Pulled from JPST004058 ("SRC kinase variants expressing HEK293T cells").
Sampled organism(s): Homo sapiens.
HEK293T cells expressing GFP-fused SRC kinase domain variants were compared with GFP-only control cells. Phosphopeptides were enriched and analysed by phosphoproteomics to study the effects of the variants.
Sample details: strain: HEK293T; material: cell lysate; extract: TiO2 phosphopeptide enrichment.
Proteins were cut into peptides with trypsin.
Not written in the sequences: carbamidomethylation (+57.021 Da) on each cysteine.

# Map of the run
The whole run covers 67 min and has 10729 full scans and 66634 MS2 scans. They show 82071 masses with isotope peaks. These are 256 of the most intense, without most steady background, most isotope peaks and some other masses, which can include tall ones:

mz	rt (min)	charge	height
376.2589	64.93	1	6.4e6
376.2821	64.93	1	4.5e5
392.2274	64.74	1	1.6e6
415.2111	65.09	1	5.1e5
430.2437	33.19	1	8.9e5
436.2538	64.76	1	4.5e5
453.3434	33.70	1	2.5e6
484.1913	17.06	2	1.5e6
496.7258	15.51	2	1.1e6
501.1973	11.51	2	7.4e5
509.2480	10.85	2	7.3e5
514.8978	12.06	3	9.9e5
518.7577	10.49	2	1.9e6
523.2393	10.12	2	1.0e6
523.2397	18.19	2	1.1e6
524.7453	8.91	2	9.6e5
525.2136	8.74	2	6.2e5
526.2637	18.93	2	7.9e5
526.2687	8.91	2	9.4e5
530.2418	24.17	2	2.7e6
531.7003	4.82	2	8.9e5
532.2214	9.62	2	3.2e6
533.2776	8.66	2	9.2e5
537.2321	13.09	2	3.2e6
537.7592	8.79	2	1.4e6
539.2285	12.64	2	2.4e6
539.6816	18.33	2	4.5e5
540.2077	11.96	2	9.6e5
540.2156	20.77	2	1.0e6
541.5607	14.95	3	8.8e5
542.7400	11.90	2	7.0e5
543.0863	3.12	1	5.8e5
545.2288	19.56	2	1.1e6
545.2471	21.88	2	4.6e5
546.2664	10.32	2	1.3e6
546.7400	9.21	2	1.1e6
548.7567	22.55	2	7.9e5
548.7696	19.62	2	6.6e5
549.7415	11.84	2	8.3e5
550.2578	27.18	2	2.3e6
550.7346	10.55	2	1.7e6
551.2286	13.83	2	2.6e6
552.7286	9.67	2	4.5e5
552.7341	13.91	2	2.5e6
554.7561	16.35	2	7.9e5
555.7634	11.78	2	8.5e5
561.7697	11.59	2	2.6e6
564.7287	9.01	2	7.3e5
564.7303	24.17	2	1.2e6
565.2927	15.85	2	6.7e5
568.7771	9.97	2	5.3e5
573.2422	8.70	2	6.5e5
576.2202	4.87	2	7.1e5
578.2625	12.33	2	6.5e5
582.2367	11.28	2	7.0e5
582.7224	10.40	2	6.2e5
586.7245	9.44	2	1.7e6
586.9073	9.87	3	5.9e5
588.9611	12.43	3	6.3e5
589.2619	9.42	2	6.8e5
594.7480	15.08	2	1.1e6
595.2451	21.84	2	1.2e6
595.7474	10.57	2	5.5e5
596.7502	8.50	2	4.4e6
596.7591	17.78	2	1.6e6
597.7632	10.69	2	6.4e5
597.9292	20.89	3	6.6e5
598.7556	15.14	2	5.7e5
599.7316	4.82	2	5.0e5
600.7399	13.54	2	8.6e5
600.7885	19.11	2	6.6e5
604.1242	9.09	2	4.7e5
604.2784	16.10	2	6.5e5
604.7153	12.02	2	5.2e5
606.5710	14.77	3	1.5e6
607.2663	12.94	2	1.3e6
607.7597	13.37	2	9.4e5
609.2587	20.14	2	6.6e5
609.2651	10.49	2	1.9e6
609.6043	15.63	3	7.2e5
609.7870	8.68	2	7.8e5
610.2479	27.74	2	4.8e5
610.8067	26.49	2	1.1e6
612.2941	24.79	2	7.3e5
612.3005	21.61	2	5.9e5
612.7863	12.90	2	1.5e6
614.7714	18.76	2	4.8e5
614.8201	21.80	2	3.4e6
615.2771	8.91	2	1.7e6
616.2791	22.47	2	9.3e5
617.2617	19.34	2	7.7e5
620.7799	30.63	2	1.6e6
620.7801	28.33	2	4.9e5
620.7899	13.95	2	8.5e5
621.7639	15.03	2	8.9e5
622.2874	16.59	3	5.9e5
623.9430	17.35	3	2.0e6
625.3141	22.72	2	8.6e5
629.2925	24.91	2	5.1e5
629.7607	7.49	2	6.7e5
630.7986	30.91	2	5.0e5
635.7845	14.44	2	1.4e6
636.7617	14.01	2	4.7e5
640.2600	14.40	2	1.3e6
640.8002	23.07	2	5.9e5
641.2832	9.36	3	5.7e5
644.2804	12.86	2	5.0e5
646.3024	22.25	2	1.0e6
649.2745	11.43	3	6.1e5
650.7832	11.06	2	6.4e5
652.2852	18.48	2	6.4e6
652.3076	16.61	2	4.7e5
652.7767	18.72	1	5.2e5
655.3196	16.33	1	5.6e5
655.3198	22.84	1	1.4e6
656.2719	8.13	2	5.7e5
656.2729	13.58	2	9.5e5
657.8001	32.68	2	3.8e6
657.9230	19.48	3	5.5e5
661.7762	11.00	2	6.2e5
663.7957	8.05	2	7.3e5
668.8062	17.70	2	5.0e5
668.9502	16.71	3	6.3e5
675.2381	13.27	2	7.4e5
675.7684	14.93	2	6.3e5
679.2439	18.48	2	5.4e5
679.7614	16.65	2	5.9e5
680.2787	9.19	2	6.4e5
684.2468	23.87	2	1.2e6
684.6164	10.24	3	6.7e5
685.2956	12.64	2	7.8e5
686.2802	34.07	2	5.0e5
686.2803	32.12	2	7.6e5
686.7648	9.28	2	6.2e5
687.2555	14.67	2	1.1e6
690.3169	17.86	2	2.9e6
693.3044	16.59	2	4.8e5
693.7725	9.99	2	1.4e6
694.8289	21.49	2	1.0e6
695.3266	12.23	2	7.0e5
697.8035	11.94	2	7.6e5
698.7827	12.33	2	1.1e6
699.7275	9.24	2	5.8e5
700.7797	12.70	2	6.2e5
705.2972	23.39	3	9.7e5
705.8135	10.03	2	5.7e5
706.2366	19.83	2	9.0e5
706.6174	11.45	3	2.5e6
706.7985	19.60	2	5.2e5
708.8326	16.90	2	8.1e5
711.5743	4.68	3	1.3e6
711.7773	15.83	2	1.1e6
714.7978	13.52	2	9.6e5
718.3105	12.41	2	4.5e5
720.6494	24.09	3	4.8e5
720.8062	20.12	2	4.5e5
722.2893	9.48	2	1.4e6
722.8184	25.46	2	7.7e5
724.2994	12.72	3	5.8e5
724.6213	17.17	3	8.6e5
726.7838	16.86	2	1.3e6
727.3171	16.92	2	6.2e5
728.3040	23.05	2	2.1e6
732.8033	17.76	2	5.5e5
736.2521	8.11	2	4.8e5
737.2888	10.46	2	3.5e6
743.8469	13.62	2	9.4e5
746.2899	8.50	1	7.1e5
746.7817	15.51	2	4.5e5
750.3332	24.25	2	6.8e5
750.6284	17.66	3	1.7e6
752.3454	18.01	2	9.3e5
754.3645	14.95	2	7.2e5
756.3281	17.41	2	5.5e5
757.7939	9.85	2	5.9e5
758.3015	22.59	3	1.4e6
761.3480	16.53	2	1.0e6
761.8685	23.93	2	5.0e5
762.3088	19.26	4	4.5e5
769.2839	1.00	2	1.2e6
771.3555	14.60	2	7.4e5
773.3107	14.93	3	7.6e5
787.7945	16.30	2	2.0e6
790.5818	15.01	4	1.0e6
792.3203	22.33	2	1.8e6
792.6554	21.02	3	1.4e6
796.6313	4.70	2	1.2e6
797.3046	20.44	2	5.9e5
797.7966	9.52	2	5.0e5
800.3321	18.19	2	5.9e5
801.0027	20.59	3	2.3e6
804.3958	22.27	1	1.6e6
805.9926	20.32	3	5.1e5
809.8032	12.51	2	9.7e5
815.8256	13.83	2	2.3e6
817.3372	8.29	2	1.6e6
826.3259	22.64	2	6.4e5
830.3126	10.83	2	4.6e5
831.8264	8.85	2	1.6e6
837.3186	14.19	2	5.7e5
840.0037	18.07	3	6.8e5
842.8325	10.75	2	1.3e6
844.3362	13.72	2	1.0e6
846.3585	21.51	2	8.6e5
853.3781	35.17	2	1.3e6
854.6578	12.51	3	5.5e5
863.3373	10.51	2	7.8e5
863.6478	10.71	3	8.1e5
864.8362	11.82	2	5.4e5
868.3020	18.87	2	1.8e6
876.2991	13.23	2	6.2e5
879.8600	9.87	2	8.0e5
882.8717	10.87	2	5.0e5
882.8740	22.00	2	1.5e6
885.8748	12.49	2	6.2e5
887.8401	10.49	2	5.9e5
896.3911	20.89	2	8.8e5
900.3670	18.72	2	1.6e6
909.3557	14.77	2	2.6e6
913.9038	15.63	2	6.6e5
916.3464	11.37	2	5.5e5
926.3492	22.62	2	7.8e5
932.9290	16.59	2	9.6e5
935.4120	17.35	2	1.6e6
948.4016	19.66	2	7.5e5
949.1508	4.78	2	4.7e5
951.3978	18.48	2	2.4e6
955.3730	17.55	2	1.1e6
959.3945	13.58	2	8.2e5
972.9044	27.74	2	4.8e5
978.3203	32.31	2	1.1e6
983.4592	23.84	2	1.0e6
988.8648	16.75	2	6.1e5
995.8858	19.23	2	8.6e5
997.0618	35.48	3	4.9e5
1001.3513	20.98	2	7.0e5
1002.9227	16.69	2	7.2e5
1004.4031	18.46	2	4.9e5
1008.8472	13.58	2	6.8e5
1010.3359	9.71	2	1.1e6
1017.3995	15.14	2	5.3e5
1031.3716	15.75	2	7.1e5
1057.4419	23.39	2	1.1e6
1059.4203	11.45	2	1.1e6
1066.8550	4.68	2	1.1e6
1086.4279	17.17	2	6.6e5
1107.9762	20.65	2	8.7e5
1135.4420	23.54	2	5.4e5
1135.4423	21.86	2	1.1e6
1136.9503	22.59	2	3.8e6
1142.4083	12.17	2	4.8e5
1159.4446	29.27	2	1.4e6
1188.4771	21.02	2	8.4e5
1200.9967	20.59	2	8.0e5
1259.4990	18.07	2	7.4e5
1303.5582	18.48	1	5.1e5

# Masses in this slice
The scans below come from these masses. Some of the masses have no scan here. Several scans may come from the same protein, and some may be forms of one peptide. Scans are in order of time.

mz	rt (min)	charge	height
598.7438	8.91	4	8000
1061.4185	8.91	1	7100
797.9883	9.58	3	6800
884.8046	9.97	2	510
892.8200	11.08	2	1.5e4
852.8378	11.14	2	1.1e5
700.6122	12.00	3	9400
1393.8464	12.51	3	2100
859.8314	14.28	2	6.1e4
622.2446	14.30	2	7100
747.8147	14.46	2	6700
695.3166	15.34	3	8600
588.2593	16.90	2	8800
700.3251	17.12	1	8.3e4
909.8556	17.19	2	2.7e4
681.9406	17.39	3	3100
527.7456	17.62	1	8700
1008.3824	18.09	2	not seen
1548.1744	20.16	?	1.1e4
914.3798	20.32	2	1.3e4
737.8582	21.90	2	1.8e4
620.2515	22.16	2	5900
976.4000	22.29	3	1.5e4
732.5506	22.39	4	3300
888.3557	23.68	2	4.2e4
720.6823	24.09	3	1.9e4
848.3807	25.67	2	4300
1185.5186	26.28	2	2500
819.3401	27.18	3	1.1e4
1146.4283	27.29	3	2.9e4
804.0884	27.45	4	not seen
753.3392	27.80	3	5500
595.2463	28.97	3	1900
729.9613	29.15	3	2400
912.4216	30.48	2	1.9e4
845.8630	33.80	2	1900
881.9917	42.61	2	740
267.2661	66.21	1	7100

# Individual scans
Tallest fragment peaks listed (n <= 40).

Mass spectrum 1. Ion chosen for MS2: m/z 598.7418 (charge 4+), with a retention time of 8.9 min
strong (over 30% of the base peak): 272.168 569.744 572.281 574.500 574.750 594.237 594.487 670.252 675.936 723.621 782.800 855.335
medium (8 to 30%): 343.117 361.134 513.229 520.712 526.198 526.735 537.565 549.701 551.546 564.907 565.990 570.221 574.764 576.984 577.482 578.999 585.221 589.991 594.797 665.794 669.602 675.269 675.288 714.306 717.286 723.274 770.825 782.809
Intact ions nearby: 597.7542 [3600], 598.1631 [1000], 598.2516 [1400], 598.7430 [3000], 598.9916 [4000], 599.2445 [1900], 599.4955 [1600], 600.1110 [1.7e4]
First choice: SHSDASVGSHSSTESEHGSSS[+79.9663]PR, probability 65% / SHSDASVGSHSSTESEHGSS[+79.9663]SPR, probability 25%
Positional isomers that this scan does not fully resolve.
Source protein: Dynamin-binding protein (DNMBP, Q6XZF7)
Annotated peaks, assuming the first: {"y2": 272.168, "y4": 526.198, "y6": 670.252, "y14++": 782.809, "y16+++": 570.221, "y21+++": 723.274, "y22++++": 576.984, "b6": 585.221, "y6-H3PO4": 572.281, "parent-H2O++++": 594.237, "parent-NH3++++": 594.487, "SDAS internal": 361.134}

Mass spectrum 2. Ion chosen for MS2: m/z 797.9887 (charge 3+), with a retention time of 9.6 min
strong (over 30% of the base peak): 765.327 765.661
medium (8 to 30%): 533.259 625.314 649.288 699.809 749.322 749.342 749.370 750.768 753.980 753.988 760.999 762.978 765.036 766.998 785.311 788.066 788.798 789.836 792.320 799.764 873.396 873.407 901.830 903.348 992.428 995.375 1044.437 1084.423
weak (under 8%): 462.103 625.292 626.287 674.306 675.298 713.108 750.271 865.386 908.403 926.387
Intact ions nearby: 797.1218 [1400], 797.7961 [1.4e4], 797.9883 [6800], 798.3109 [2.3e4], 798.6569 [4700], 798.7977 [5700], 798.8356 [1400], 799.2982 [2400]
First choice: S[+79.9663]HSDASVGSHSSTESEHGSSSPR, probability 15% / SHSDASVGSHSSTES[+79.9663]EHGSSSPR, probability 10% / SHSDASVGSHSSTESEHGSSS[+79.9663]PR, probability 10%
Positional isomers that this scan does not fully resolve.
Source protein: Dynamin-binding protein (DNMBP, Q6XZF7), if the peptide is right
Annotated peaks, assuming the first: {"y5": 533.259, "y13++": 674.306, "y21++": 1044.437, "b17++": 901.830, "y9-NH3": 926.387, "y20-NH3++": 992.428, "parent-H3PO4+++": 765.327, "parent-NH3+++": 792.320}

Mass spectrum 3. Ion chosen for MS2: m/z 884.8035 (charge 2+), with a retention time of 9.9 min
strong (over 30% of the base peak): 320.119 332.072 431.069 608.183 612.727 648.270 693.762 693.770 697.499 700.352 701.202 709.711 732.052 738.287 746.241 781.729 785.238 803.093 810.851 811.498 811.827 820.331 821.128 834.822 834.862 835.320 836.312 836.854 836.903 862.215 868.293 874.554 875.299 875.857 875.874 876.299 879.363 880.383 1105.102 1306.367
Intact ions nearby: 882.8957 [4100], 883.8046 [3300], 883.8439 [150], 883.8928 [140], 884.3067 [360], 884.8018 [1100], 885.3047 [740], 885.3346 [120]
First choice: YGGS[+79.9663]HY[+79.9663]SSSGYSNSR, probability 15% / YGGSHY[+79.9663]S[+79.9663]SSGYSNSR, probability 10% / YGGSHY[+79.9663]SSSGY[+79.9663]SNSR, probability 5% / YGGS[+79.9663]HYSSSGY[+79.9663]SNSR, probability 5%
Positional isomers that this scan does not fully resolve.
Source protein: Serine/arginine-rich splicing factor 8 (SRSF8, Q9BRL6), if the peptide is right
Annotated peaks, assuming the first: {"y12++": 746.241, "b11": 1306.367, "parent-NH3++": 876.299}

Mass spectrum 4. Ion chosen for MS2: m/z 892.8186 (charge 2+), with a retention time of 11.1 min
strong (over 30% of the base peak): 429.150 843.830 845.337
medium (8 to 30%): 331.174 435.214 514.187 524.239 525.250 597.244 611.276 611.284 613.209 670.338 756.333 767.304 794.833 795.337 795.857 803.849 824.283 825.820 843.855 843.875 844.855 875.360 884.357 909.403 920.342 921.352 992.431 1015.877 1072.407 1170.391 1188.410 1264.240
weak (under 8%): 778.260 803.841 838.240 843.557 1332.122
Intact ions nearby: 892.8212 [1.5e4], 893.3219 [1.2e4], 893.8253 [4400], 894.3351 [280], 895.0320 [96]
First choice: HEVSAST[+79.9663]QST[+79.9663]PASS[+79.9663]R, probability 30% / HEVSAST[+79.9663]QST[+79.9663]PAS[+79.9663]SR, probability 30% / HEVSAS[+79.9663]TQST[+79.9663]PASS[+79.9663]R, probability 10% / HEVSAS[+79.9663]TQST[+79.9663]PAS[+79.9663]SR, probability 10%
Positional isomers that this scan does not fully resolve.
Source protein: Spectrin beta chain, non-erythrocytic 1 (SPTBN1, Q01082), if the peptide is right
Annotated peaks, assuming the first: {"y3": 429.150, "y5": 597.244, "y6": 778.260, "y14++": 824.283, "b5": 524.239, "b6": 611.276, "b8": 920.342, "b10": 1188.410, "y3-H3PO4": 331.174, "y7-H3PO4": 767.304, "b9-H3PO4": 909.403, "b10-H2O": 1170.391, "parent-H3PO4++": 843.830}

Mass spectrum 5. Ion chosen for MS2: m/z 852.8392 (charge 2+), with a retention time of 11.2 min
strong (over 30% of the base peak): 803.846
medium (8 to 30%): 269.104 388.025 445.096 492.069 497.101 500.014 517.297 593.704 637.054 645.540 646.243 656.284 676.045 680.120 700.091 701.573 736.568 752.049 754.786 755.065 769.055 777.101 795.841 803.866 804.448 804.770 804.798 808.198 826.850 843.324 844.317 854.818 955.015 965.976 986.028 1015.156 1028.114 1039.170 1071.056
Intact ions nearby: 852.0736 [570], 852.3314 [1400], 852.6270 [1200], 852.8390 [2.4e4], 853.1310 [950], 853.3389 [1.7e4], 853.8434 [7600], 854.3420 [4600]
First choice: unassigned

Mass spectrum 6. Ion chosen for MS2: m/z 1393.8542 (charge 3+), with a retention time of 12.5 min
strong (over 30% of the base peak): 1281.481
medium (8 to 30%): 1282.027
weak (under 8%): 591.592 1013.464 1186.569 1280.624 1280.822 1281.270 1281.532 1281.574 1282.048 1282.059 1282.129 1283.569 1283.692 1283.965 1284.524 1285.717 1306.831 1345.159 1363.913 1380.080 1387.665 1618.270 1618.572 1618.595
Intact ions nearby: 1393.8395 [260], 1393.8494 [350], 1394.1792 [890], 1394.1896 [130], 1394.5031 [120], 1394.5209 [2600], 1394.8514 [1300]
First choice: no peptide assigned

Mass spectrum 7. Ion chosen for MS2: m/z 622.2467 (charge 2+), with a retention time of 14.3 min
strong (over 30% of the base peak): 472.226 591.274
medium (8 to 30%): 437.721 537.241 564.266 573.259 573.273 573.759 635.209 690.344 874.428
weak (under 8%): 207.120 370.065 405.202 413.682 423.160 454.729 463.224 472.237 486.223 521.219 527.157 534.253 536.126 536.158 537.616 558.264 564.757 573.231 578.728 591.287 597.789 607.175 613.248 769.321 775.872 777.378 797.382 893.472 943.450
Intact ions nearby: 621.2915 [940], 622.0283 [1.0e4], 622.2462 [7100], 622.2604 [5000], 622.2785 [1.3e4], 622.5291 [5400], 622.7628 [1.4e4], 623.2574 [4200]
First choice: SDS[+79.9663]PSVGETER, probability 99%
Source protein: Poly(A) polymerase gamma (PAPOLG, Q9BWT3)
Annotated peaks: {"y4": 534.253, "y5": 591.274, "y6": 690.344, "y7": 777.378, "y8": 874.428, "y8++": 437.721, "y9++": 521.219, "y10++": 578.728, "b3": 370.065, "y9-H3PO4": 943.450, "y9-H3PO4++": 472.226, "b6-H2O": 635.209, "parent-H3PO4++": 573.259, "parent-H2O++": 613.248, "parent-H3PO4++ isotope": 573.759}

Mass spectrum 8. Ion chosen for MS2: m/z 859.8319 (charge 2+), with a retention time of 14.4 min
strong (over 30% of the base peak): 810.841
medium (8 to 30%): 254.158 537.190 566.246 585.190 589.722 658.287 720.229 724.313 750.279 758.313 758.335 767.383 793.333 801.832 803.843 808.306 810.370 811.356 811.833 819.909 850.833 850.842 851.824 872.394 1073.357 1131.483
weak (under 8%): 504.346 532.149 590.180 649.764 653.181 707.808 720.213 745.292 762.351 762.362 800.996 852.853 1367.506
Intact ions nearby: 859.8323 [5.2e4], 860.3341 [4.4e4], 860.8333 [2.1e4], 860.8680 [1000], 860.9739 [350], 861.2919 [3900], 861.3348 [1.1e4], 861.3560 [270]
First choice: RPPKS[+79.9663]PEEEGQMS[+79.9663]S, probability 85%
Source protein: Serine/arginine-rich splicing factor 8 (SRSF8, Q9BRL6)
Annotated peaks: {"y4": 532.149, "y9": 1073.357, "b2": 254.158, "b7": 872.394, "b11++": 658.287, "y12-H3PO4": 1367.506, "b11-NH3++": 649.764, "b13-H3PO4++": 758.313, "parent-H3PO4++": 810.841, "parent-H2O++": 850.833}

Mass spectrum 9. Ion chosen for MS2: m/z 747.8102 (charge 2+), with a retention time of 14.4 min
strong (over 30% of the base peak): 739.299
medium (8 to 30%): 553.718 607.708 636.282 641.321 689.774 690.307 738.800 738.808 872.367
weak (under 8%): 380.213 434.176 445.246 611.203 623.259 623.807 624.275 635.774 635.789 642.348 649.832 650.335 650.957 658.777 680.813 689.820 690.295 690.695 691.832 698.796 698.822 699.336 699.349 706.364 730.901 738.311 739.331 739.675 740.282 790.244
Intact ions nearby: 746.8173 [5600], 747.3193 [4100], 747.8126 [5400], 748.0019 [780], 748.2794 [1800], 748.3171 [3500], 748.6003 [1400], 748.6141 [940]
First choice: QQAS[+79.9663]KS[+79.9663]PYNGVR, probability 60% / QQAS[+79.9663]KSPY[+79.9663]NGVR, probability 20% / QQASKS[+79.9663]PY[+79.9663]NGVR, probability 5%
Positional isomers that this scan does not fully resolve.
Source protein: Cyclin-L1 (CCNL1, Q9UK58)
Annotated peaks, assuming the first: {"y4": 445.246, "y7": 872.367, "b5": 623.259, "b6": 790.244, "parent-H3PO4++": 698.822, "parent-H2O++": 738.808, "parent-NH3++": 739.299}

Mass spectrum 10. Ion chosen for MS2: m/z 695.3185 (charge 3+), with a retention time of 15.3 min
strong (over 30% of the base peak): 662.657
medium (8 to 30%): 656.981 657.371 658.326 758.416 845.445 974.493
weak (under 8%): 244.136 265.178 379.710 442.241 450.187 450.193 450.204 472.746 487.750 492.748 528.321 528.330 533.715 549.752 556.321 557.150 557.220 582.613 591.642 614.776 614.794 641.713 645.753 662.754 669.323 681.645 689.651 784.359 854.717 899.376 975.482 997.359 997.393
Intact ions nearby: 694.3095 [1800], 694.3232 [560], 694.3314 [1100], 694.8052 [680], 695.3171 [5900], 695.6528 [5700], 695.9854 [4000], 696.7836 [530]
First choice: no reliable match

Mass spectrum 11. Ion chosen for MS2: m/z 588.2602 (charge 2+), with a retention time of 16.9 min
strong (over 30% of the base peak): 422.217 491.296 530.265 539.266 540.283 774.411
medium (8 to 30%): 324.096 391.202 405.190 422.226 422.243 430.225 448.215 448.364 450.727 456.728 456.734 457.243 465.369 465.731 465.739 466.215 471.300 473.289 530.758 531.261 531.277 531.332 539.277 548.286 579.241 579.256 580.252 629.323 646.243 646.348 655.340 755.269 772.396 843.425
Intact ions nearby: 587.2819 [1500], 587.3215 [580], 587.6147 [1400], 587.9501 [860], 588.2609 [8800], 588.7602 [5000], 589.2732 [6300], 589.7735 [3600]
First choice: FSS[+79.9663]QDDRLK, probability 95%
Source protein: Arginine/serine-rich protein PNISR (PNISR, Q8TF01)
Annotated peaks: {"y4": 531.332, "y5": 646.348, "y6": 774.411, "y5-NH3": 629.323, "y7-H3PO4": 843.425, "y7-H3PO4++": 422.217, "y8-H3PO4++": 465.739, "b8-H3PO4++": 466.215, "parent-H3PO4++": 539.266, "parent-H2O++": 579.256}

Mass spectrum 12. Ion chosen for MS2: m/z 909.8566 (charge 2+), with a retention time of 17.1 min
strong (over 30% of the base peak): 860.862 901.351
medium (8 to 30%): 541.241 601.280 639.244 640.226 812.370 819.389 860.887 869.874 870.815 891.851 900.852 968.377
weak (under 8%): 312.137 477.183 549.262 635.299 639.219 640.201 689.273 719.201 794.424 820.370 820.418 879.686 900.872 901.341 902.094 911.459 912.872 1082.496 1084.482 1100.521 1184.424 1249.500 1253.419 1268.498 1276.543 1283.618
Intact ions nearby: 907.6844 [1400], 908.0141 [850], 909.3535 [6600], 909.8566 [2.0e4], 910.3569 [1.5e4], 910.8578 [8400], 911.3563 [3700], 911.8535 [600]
First choice: RNSNS[+79.9663]PPS[+79.9663]PSSMNQR, probability 50% / RNS[+79.9663]NS[+79.9663]PPSPSSMNQR, probability 30% / RNS[+79.9663]NSPPS[+79.9663]PSSMNQR, probability 10%
Positional isomers that this scan does not fully resolve.
Source protein: Interferon regulatory factor 2-binding protein 2 (IRF2BP2, Q7Z5L9)
Annotated peaks, assuming the first: {"y5": 635.299, "y7": 819.389, "b5": 639.219, "b10": 1184.424, "y8-H2O": 968.377, "y10-H3PO4": 1082.496, "y11-H3PO4": 1249.500, "b5-H3PO4": 541.241, "b11-H2O": 1253.419, "parent-H3PO4++": 860.862, "parent-H2O++": 900.852, "parent-NH3++": 901.341, "parent-H2O++ isotope": 901.351}

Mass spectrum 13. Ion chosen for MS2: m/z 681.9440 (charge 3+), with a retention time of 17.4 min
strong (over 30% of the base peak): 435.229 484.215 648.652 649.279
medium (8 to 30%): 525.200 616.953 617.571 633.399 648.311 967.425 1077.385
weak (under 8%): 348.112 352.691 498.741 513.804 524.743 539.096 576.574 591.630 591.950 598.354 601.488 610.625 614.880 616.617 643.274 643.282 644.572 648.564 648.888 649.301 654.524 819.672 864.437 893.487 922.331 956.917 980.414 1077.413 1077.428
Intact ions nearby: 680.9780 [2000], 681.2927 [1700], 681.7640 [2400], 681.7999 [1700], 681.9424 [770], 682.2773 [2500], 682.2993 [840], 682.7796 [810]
First choice: no reliable match

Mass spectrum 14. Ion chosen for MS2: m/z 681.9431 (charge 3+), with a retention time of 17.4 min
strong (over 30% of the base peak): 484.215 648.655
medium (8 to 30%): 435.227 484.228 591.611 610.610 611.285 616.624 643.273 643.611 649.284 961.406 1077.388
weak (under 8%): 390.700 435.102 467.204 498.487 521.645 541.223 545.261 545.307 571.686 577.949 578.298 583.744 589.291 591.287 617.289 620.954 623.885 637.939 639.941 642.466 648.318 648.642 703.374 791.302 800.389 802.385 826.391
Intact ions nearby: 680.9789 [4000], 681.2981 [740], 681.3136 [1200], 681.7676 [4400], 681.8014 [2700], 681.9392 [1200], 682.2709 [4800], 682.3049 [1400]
First choice: not identified

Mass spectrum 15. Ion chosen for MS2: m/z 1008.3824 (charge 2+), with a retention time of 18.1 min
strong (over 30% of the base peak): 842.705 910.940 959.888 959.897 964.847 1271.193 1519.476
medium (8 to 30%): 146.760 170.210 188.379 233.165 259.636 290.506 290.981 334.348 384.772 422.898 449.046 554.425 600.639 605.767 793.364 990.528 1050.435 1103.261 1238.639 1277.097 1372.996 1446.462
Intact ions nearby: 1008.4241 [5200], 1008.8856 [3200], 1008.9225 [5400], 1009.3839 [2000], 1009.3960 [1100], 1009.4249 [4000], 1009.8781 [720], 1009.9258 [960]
First choice: no confident match

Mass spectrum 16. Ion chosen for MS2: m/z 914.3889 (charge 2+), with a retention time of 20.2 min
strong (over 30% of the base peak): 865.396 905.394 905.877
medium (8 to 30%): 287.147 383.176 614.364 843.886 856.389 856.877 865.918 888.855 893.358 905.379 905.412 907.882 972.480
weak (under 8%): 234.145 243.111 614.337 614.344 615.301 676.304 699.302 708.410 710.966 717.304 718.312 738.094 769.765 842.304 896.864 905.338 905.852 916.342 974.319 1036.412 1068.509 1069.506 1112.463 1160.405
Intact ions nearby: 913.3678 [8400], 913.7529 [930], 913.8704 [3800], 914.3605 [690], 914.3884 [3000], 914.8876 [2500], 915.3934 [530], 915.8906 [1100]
First choice: QNTAWDTETS[+79.9663]PRGER, probability 45% / QNTAWDTET[+79.9663]SPRGER, probability 5%
Positional isomers that this scan does not fully resolve.
Source protein: Trinucleotide repeat-containing gene 6A protein (TNRC6A, Q8NDV7), if the peptide is right
Annotated peaks, assuming the first: {"y5": 614.337, "y9": 1112.463, "b2": 243.111, "parent-H3PO4++": 865.396, "parent-H2O++": 905.379, "parent-NH3++": 905.877}

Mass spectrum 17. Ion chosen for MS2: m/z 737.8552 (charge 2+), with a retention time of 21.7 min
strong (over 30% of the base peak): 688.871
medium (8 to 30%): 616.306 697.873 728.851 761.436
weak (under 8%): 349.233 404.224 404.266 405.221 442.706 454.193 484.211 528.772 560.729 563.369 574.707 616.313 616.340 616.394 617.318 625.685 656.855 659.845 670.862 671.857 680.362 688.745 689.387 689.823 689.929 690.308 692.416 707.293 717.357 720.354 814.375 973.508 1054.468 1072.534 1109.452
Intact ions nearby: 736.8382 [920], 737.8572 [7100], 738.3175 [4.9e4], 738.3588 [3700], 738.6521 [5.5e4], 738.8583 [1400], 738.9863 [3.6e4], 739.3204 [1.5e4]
First choice: RPLPVES[+79.9663]PDTQR, probability 90%
Source protein: Krueppel-like factor 3 (KLF3, P57682)
Annotated peaks: {"y3": 404.224, "y5": 616.306, "b5": 563.369, "b6": 692.416, "y7-H3PO4": 814.375, "b3-H2O": 349.233, "b7-H3PO4": 761.436, "b9-H3PO4": 973.508, "b9-NH3": 1054.468, "parent-H3PO4++": 688.871, "parent-H2O++": 728.851}

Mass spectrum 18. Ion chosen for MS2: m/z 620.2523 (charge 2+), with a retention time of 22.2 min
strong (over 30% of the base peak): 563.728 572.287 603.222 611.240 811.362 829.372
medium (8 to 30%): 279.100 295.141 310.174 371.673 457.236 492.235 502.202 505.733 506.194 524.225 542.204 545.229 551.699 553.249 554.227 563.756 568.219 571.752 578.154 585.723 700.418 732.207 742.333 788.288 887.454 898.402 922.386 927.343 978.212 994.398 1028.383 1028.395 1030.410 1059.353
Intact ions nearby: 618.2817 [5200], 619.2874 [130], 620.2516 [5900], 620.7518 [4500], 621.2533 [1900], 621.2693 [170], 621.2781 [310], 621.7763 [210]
First choice: NPTSSS[+79.9663]EFYK, probability 60% / NPTSS[+79.9663]SEFYK, probability 35% / NPTS[+79.9663]SSEFYK, probability 5%
Positional isomers that this scan does not fully resolve.
Source protein: Angiomotin (AMOT, Q4VCS5)
Annotated peaks, assuming the first: {"y2": 310.174, "y3": 457.236, "y7": 927.343, "y8": 1028.395, "y6-H3PO4": 742.333, "y6-H3PO4++": 371.673, "y7-H3PO4": 829.372, "y8-NH3++": 506.194, "y9-H2O++": 554.227, "b3-H2O": 295.141, "parent-H2O++": 611.240}

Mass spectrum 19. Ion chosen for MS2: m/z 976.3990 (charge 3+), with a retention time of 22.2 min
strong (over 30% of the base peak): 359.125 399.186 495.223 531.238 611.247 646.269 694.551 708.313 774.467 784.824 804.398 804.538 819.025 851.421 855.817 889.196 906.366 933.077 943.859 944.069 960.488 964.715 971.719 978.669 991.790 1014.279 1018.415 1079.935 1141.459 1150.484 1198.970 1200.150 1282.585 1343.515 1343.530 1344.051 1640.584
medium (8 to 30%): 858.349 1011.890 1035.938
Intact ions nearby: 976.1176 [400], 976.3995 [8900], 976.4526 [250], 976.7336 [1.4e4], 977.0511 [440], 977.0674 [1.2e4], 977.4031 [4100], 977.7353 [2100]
First choice: LQDSSDPDTGSEEEGSSRLS[+79.9663]PPHS[+79.9663]PR, probability 20% / LQDSSDPDTGSEEEGSS[+79.9663]RLSPPHS[+79.9663]PR, probability 10% / LQDSSDPDTGSEEEGS[+79.9663]SRLSPPHS[+79.9663]PR, probability 5% / LQDSSDPDTGS[+79.9663]EEEGSSRLSPPHS[+79.9663]PR, probability 5%
Positional isomers that this scan does not fully resolve.
Source protein: Rho guanine nucleotide exchange factor 2 (ARHGEF2, Q92974), if the peptide is right
Annotated peaks, assuming the first: {"y20++": 1141.459, "y21++": 1198.970, "y24++": 1343.515, "b5": 531.238, "b6": 646.269, "b8": 858.349, "b13-H2O": 1343.530}

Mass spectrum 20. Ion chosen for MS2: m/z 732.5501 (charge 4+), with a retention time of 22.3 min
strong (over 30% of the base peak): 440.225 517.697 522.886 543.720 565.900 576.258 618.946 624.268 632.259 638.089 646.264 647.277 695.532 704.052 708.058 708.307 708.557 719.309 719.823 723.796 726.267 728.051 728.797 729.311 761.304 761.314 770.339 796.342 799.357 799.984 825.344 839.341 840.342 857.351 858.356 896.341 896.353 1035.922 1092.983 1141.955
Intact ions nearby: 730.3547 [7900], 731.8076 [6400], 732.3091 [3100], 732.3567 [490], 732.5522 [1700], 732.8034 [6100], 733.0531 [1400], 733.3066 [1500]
First choice: LQDSSDPDTGSEEEGSSRLS[+79.9663]PPHS[+79.9663]PR, probability 75% / LQDSSDPDTGSEEEGSS[+79.9663]RLSPPHS[+79.9663]PR, probability 10%
Positional isomers that this scan does not fully resolve.
Source protein: Rho guanine nucleotide exchange factor 2 (ARHGEF2, Q92974), if the peptide is right
Annotated peaks, assuming the first: {"y6": 770.339, "y10++": 647.277, "y12++": 719.309, "y13+++": 522.886, "y14+++": 565.900, "y20+++": 761.304, "b6": 646.264, "b8": 858.356, "y7-H3PO4": 839.341, "y14-H3PO4++": 799.357, "b8-H2O": 840.342, "parent-H3PO4++++": 708.058, "parent-H2O++++": 728.051, "parent-H3PO4++++ isotope": 708.307, "parent-H3PO4++++ 2nd isotope": 708.557}

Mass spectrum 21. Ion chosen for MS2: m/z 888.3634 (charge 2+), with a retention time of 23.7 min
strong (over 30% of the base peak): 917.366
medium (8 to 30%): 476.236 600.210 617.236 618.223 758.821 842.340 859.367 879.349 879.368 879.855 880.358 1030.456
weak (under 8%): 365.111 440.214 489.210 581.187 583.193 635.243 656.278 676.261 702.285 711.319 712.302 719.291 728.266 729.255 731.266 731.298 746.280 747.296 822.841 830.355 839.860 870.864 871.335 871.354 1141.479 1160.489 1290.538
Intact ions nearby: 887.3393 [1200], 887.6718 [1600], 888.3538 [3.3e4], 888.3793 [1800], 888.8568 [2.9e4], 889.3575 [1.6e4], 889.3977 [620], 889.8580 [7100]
First choice: MQNNEELPTY[+79.9663]EEAK, probability 85%
Source protein: Angiomotin (AMOT, Q4VCS5)
Annotated peaks: {"y4": 476.236, "y7": 917.366, "y8": 1030.456, "y12++": 758.821, "y13++": 822.841, "b5": 617.236, "b6": 746.280, "b7": 859.367, "y9-H2O": 1141.479, "b5-NH3": 600.210, "b6-H2O": 728.266, "b6-NH3": 729.255, "b7-NH3": 842.340, "parent-H2O++": 879.349, "parent-NH3++": 879.855, "parent-NH3++ isotope": 880.358}

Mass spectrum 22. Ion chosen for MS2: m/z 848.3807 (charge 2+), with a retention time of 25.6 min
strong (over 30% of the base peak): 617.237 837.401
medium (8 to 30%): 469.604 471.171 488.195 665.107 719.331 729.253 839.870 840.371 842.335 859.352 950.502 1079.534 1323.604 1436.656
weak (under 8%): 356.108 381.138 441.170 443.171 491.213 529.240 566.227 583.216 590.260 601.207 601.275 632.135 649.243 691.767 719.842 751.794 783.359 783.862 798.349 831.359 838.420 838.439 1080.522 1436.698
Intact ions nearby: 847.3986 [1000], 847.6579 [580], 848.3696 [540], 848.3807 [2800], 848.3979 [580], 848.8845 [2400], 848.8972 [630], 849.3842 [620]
Against scan 21, this peptide measures about 79.97 Da lighter. The peaks in common include that scan's b5 and b7. Moved by the same mass: scan 21's y7 to 837.401, y8 to 950.502.
First choice: MQNNEELPTYEEAK, probability 90%
Source protein: Angiomotin (AMOT, Q4VCS5)
Annotated peaks: {"y7": 837.401, "y8": 950.502, "y9": 1079.534, "y12": 1436.656, "b4": 488.195, "b5": 617.237, "b7": 859.352, "b4-NH3": 471.171, "b6-NH3": 729.253, "b7-NH3": 842.335, "parent-NH3++": 839.870, "PTYE internal": 491.213, "parent-NH3++ isotope": 840.371}

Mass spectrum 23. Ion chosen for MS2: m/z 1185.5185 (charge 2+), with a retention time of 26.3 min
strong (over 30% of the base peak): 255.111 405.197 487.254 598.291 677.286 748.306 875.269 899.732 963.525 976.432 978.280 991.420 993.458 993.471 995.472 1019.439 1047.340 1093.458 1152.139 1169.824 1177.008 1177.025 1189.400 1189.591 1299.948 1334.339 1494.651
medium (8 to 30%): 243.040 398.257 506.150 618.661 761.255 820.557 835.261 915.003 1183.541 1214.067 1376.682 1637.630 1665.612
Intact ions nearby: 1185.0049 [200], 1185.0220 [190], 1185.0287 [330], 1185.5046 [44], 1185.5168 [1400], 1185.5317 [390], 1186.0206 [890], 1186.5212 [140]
First choice: not identified

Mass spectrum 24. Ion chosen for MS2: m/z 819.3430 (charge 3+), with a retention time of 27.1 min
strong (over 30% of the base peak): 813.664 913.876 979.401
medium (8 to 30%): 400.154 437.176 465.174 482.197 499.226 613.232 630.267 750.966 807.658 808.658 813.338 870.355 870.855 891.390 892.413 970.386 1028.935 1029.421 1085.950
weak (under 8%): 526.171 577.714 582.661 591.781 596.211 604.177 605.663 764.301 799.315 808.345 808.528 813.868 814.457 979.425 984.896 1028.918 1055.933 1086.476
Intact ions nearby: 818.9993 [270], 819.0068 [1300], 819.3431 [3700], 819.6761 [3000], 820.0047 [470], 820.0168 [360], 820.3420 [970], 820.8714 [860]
First choice: GNNNVMSNY[+79.9663]EAYKPSTGAMGDR, probability 75% / GNNNVMSNYEAY[+79.9663]KPSTGAMGDR, probability 15%
Positional isomers that this scan does not fully resolve.
Source protein: ATP-dependent RNA helicase DDX42 (DDX42, Q86XP3)
Annotated peaks, assuming the first: {"y9": 891.390, "y11++": 591.781, "y14++": 813.338, "y15++": 870.355, "y16++": 913.876, "y17++": 979.401, "y18++": 1028.935, "y19++": 1085.950, "b4": 400.154, "b5": 499.226, "b6": 630.267, "y17-H2O++": 970.386, "b5-NH3": 482.197, "b6-NH3": 613.232, "parent-NH3+++": 813.664, "y15++ isotope": 870.855}

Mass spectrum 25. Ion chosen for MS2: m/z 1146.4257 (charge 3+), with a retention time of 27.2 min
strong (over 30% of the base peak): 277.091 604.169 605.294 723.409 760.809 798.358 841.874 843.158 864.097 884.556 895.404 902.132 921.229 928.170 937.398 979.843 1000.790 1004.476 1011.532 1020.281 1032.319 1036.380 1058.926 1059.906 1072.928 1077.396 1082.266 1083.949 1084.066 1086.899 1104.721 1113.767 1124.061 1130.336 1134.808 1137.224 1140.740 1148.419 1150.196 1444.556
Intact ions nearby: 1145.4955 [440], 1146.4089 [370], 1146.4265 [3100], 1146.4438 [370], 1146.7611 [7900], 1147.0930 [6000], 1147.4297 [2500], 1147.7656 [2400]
First choice: no peptide assigned

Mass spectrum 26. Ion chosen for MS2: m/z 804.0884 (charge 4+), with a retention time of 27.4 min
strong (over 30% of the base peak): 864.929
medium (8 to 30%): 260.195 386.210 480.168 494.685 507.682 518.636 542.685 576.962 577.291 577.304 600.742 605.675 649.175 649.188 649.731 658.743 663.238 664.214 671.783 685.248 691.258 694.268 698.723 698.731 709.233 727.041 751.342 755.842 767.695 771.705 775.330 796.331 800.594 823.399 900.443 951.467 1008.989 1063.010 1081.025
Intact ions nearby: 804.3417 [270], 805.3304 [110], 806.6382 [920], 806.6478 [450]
First choice: S[+79.9663]HMSGS[+79.9663]PGPGGSNTAPSTPVIGGSDKPGMEEK, probability 30% / SHMS[+79.9663]GS[+79.9663]PGPGGSNTAPSTPVIGGSDKPGMEEK, probability 15% / S[+79.9663]HMS[+79.9663]GSPGPGGSNTAPSTPVIGGSDKPGMEEK, probability 5%
Positional isomers that this scan does not fully resolve.
Source protein: Extended synaptotagmin-2 (ESYT2, A0FGR8), if the peptide is right
Annotated peaks, assuming the first: {"y17++": 864.929, "y17+++": 576.962, "y18++": 900.443, "y24+++": 771.705, "b6-H3PO4": 649.175, "b11-H3PO4++": 507.682, "b14-H3PO4++": 658.743, "b14-H2O++": 698.723, "b15-H3PO4++": 694.268}

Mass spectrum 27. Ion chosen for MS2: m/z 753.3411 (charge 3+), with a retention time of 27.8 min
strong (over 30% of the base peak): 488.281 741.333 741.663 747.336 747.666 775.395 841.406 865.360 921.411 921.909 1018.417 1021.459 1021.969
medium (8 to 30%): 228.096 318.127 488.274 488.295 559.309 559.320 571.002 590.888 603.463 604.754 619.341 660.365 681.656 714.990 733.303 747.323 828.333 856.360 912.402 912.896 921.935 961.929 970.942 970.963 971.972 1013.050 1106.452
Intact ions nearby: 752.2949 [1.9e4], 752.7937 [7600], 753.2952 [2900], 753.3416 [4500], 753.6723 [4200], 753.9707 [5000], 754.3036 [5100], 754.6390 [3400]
First choice: DTTVISHSPNTSY[+79.9663]DTALEAR, probability 90%
Source protein: Angiomotin (AMOT, Q4VCS5)
Annotated peaks: {"y4": 488.281, "y5": 559.320, "y6": 660.365, "y7": 775.395, "y8": 1018.417, "y16++": 921.411, "y17++": 970.942, "y18++": 1021.459, "y19+++": 714.990, "b3": 318.127, "b8": 841.406, "y15-NH3++": 856.360, "y16-H2O++": 912.402, "y16-NH3++": 912.896, "y17-H2O++": 961.929, "b13-H2O++": 733.303, "parent-H2O+++": 747.336, "parent-NH3+++": 747.666, "y16++ isotope": 921.909, "y18++ isotope": 1021.969}

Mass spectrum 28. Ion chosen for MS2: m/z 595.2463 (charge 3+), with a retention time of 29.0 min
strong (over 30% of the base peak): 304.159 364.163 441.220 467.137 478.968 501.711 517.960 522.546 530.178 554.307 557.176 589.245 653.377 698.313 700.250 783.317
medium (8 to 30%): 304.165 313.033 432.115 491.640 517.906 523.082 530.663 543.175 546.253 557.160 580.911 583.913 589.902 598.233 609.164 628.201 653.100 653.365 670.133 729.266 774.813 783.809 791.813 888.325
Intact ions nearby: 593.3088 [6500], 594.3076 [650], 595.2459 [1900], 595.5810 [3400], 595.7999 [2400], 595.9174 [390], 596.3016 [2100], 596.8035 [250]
First choice: AFTHY[+79.9663]STY[+79.9663]VLHER, probability 80% / AFTHY[+79.9663]ST[+79.9663]YVLHER, probability 10% / AFTHY[+79.9663]S[+79.9663]TYVLHER, probability 5%
Positional isomers that this scan does not fully resolve.
Source protein: Zinc finger protein 460 (ZNF460, Q14592)
Annotated peaks, assuming the first: {"y2": 304.159, "y3": 441.220, "y4": 554.307, "y5": 653.377, "y11++": 783.317, "y11+++": 522.546, "b5": 700.250, "b7": 888.325, "y11-NH3++": 774.813, "b8-H2O++": 557.176, "parent-H2O+++": 589.245, "Y[+79.9663]ST internal": 432.115}

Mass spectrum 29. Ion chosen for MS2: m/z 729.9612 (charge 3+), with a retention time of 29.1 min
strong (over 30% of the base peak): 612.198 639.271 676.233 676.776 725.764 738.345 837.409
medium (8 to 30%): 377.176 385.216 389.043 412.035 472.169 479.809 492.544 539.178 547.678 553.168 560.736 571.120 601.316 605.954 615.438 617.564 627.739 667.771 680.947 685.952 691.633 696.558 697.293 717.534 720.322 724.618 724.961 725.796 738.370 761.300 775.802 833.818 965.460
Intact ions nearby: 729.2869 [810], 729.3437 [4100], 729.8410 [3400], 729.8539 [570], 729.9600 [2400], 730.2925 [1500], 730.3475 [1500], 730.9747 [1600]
First choice: QTRSS[+79.9663]GS[+79.9663]ETEQVVDFSDR, probability 15% / QTRS[+79.9663]SGS[+79.9663]ETEQVVDFSDR, probability 15% / QTRS[+79.9663]S[+79.9663]GSETEQVVDFSDR, probability 15% / QTRSSGS[+79.9663]ET[+79.9663]EQVVDFSDR, probability 10%
Positional isomers that this scan does not fully resolve.
Source protein: Histone acetyltransferase KAT7 (KAT7, O95251), if the peptide is right
Annotated peaks, assuming the first: {"y3": 377.176, "y5": 639.271, "y6": 738.345, "y7": 837.409, "y8": 965.460, "b9++": 547.678, "b10++": 612.198, "b11++": 676.233, "b12++": 725.764, "y6-H2O": 720.322, "b12-H3PO4++": 676.776, "parent-H3PO4+++": 697.293}

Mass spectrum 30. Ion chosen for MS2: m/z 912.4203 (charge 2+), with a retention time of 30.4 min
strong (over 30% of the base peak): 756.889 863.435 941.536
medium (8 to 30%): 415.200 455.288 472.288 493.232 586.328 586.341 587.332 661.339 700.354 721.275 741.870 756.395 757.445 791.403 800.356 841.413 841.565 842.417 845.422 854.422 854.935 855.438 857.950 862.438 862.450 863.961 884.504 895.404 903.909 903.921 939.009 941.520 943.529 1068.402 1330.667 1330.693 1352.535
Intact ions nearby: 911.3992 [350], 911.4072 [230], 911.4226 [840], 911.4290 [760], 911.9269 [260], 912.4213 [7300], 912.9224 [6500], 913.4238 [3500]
First choice: PQTS[+79.9663]PEYGQGINPISR, probability 95%
Source protein: Double-stranded RNA-binding protein Staufen homolog 1 (STAU1, O95793)
Annotated peaks: {"y4": 472.288, "y5": 586.328, "y8": 884.504, "y9": 941.520, "y12": 1330.667, "b9": 1068.402, "b12": 1352.535, "y13-H3PO4++": 700.354, "b5-H3PO4": 493.232, "parent-H3PO4++": 863.435, "parent-NH3++": 903.909}

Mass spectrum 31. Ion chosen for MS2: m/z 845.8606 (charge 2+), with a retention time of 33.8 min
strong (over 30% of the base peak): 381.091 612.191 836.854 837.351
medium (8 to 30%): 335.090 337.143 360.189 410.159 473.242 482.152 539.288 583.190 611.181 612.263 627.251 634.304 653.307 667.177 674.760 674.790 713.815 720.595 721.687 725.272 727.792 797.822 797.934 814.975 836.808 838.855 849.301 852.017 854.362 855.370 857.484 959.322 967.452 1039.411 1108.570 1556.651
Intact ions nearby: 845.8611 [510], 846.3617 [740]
First choice: HY[+79.9663]TELLSDDFTNR, probability 99%
Source protein: Chromosome transmission fidelity protein 18 homolog (CHTF18, Q8WVB6)
Annotated peaks: {"y7": 854.362, "y8": 967.452, "b2": 381.091, "b3": 482.152, "b4": 611.181, "b6": 837.351, "b8": 1039.411, "y5-H2O": 634.304, "a4": 583.190, "parent-H2O++": 836.854}

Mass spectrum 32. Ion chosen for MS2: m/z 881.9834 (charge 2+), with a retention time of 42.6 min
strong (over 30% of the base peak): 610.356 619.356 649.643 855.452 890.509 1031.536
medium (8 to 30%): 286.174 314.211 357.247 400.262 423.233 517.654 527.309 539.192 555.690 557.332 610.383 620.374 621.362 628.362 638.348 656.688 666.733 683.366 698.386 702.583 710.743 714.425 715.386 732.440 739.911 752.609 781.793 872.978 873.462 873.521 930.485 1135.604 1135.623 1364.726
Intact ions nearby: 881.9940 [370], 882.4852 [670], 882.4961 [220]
First choice: ITALGTASSAGTLPVTFR, probability 99%
Source protein: Excitatory amino acid transporter 2 (SLC1A2, P43004)
Annotated peaks: {"y3": 423.233, "y5": 619.356, "y6": 732.440, "y8": 890.509, "y11": 1135.604, "y14": 1364.726, "b3": 286.174, "b6": 557.332, "b7": 628.362, "b8": 715.386, "b10": 873.462, "b11": 930.485, "b12": 1031.536, "y6-H2O": 714.425, "b7-H2O": 610.356, "b10-H2O": 855.452, "parent-H2O++": 872.978}

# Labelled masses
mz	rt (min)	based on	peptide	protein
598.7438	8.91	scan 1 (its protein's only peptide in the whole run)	SHSDASVGSHSSTESEHGSSS[+79.9663]PR (site uncertain)	DNMBP (rests on one peptide)
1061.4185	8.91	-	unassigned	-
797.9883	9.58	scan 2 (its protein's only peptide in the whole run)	S[+79.9663]HSDASVGSHSSTESEHGSSSPR (only a guess)	DNMBP, if the peptide is right (rests on one peptide)
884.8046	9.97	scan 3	YGGS[+79.9663]HY[+79.9663]SSSGYSNSR (only a guess)	SRSF8, if the peptide is right
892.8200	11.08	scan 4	HEVSAST[+79.9663]QST[+79.9663]PASS[+79.9663]R (only a guess)	SPTBN1, if the peptide is right
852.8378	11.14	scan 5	unassigned	-
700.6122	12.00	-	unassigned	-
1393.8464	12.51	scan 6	unassigned	-
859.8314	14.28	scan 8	RPPKS[+79.9663]PEEEGQMS[+79.9663]S	SRSF8
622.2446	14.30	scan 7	SDS[+79.9663]PSVGETER	PAPOLG
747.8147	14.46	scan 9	QQAS[+79.9663]KS[+79.9663]PYNGVR (site uncertain)	CCNL1
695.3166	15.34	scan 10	unassigned	-
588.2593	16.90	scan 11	FSS[+79.9663]QDDRLK	PNISR
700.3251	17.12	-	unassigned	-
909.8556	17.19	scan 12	RNSNS[+79.9663]PPS[+79.9663]PSSMNQR (site uncertain)	IRF2BP2
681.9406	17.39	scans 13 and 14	unassigned	-
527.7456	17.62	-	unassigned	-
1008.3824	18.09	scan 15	unassigned	-
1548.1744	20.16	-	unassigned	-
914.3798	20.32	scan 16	QNTAWDTETS[+79.9663]PRGER (only a guess)	TNRC6A, if the peptide is right
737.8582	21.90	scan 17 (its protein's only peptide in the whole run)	RPLPVES[+79.9663]PDTQR	KLF3 (rests on one peptide)
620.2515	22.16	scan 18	NPTSSS[+79.9663]EFYK (site uncertain)	AMOT
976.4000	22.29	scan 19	LQDSSDPDTGSEEEGSSRLS[+79.9663]PPHS[+79.9663]PR (only a guess)	ARHGEF2, if the peptide is right
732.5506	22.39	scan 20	LQDSSDPDTGSEEEGSSRLS[+79.9663]PPHS[+79.9663]PR (uncertain)	ARHGEF2, if the peptide is right
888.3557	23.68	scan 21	MQNNEELPTY[+79.9663]EEAK	AMOT
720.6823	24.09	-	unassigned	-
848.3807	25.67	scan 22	MQNNEELPTYEEAK	AMOT
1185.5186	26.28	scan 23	unassigned	-
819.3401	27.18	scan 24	GNNNVMSNY[+79.9663]EAYKPSTGAMGDR (site uncertain)	DDX42
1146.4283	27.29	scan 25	unassigned	-
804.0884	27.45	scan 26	S[+79.9663]HMSGS[+79.9663]PGPGGSNTAPSTPVIGGSDKPGMEEK (only a guess)	ESYT2, if the peptide is right
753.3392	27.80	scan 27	DTTVISHSPNTSY[+79.9663]DTALEAR	AMOT
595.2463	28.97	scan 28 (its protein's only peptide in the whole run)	AFTHY[+79.9663]STY[+79.9663]VLHER (site uncertain)	ZNF460 (rests on one peptide)
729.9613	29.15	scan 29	QTRSS[+79.9663]GS[+79.9663]ETEQVVDFSDR (only a guess)	KAT7, if the peptide is right
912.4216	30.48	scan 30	PQTS[+79.9663]PEYGQGINPISR	STAU1
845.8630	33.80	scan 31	HY[+79.9663]TELLSDDFTNR	CHTF18
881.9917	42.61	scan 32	ITALGTASSAGTLPVTFR	SLC1A2
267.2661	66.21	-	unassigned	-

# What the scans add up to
- Scans 18, 21, 22 and 27: 3 peptides of Angiomotin (AMOT, Q4VCS5). These scans cover residues 100-113, 210-219 and 707-726 of its 1084 residues.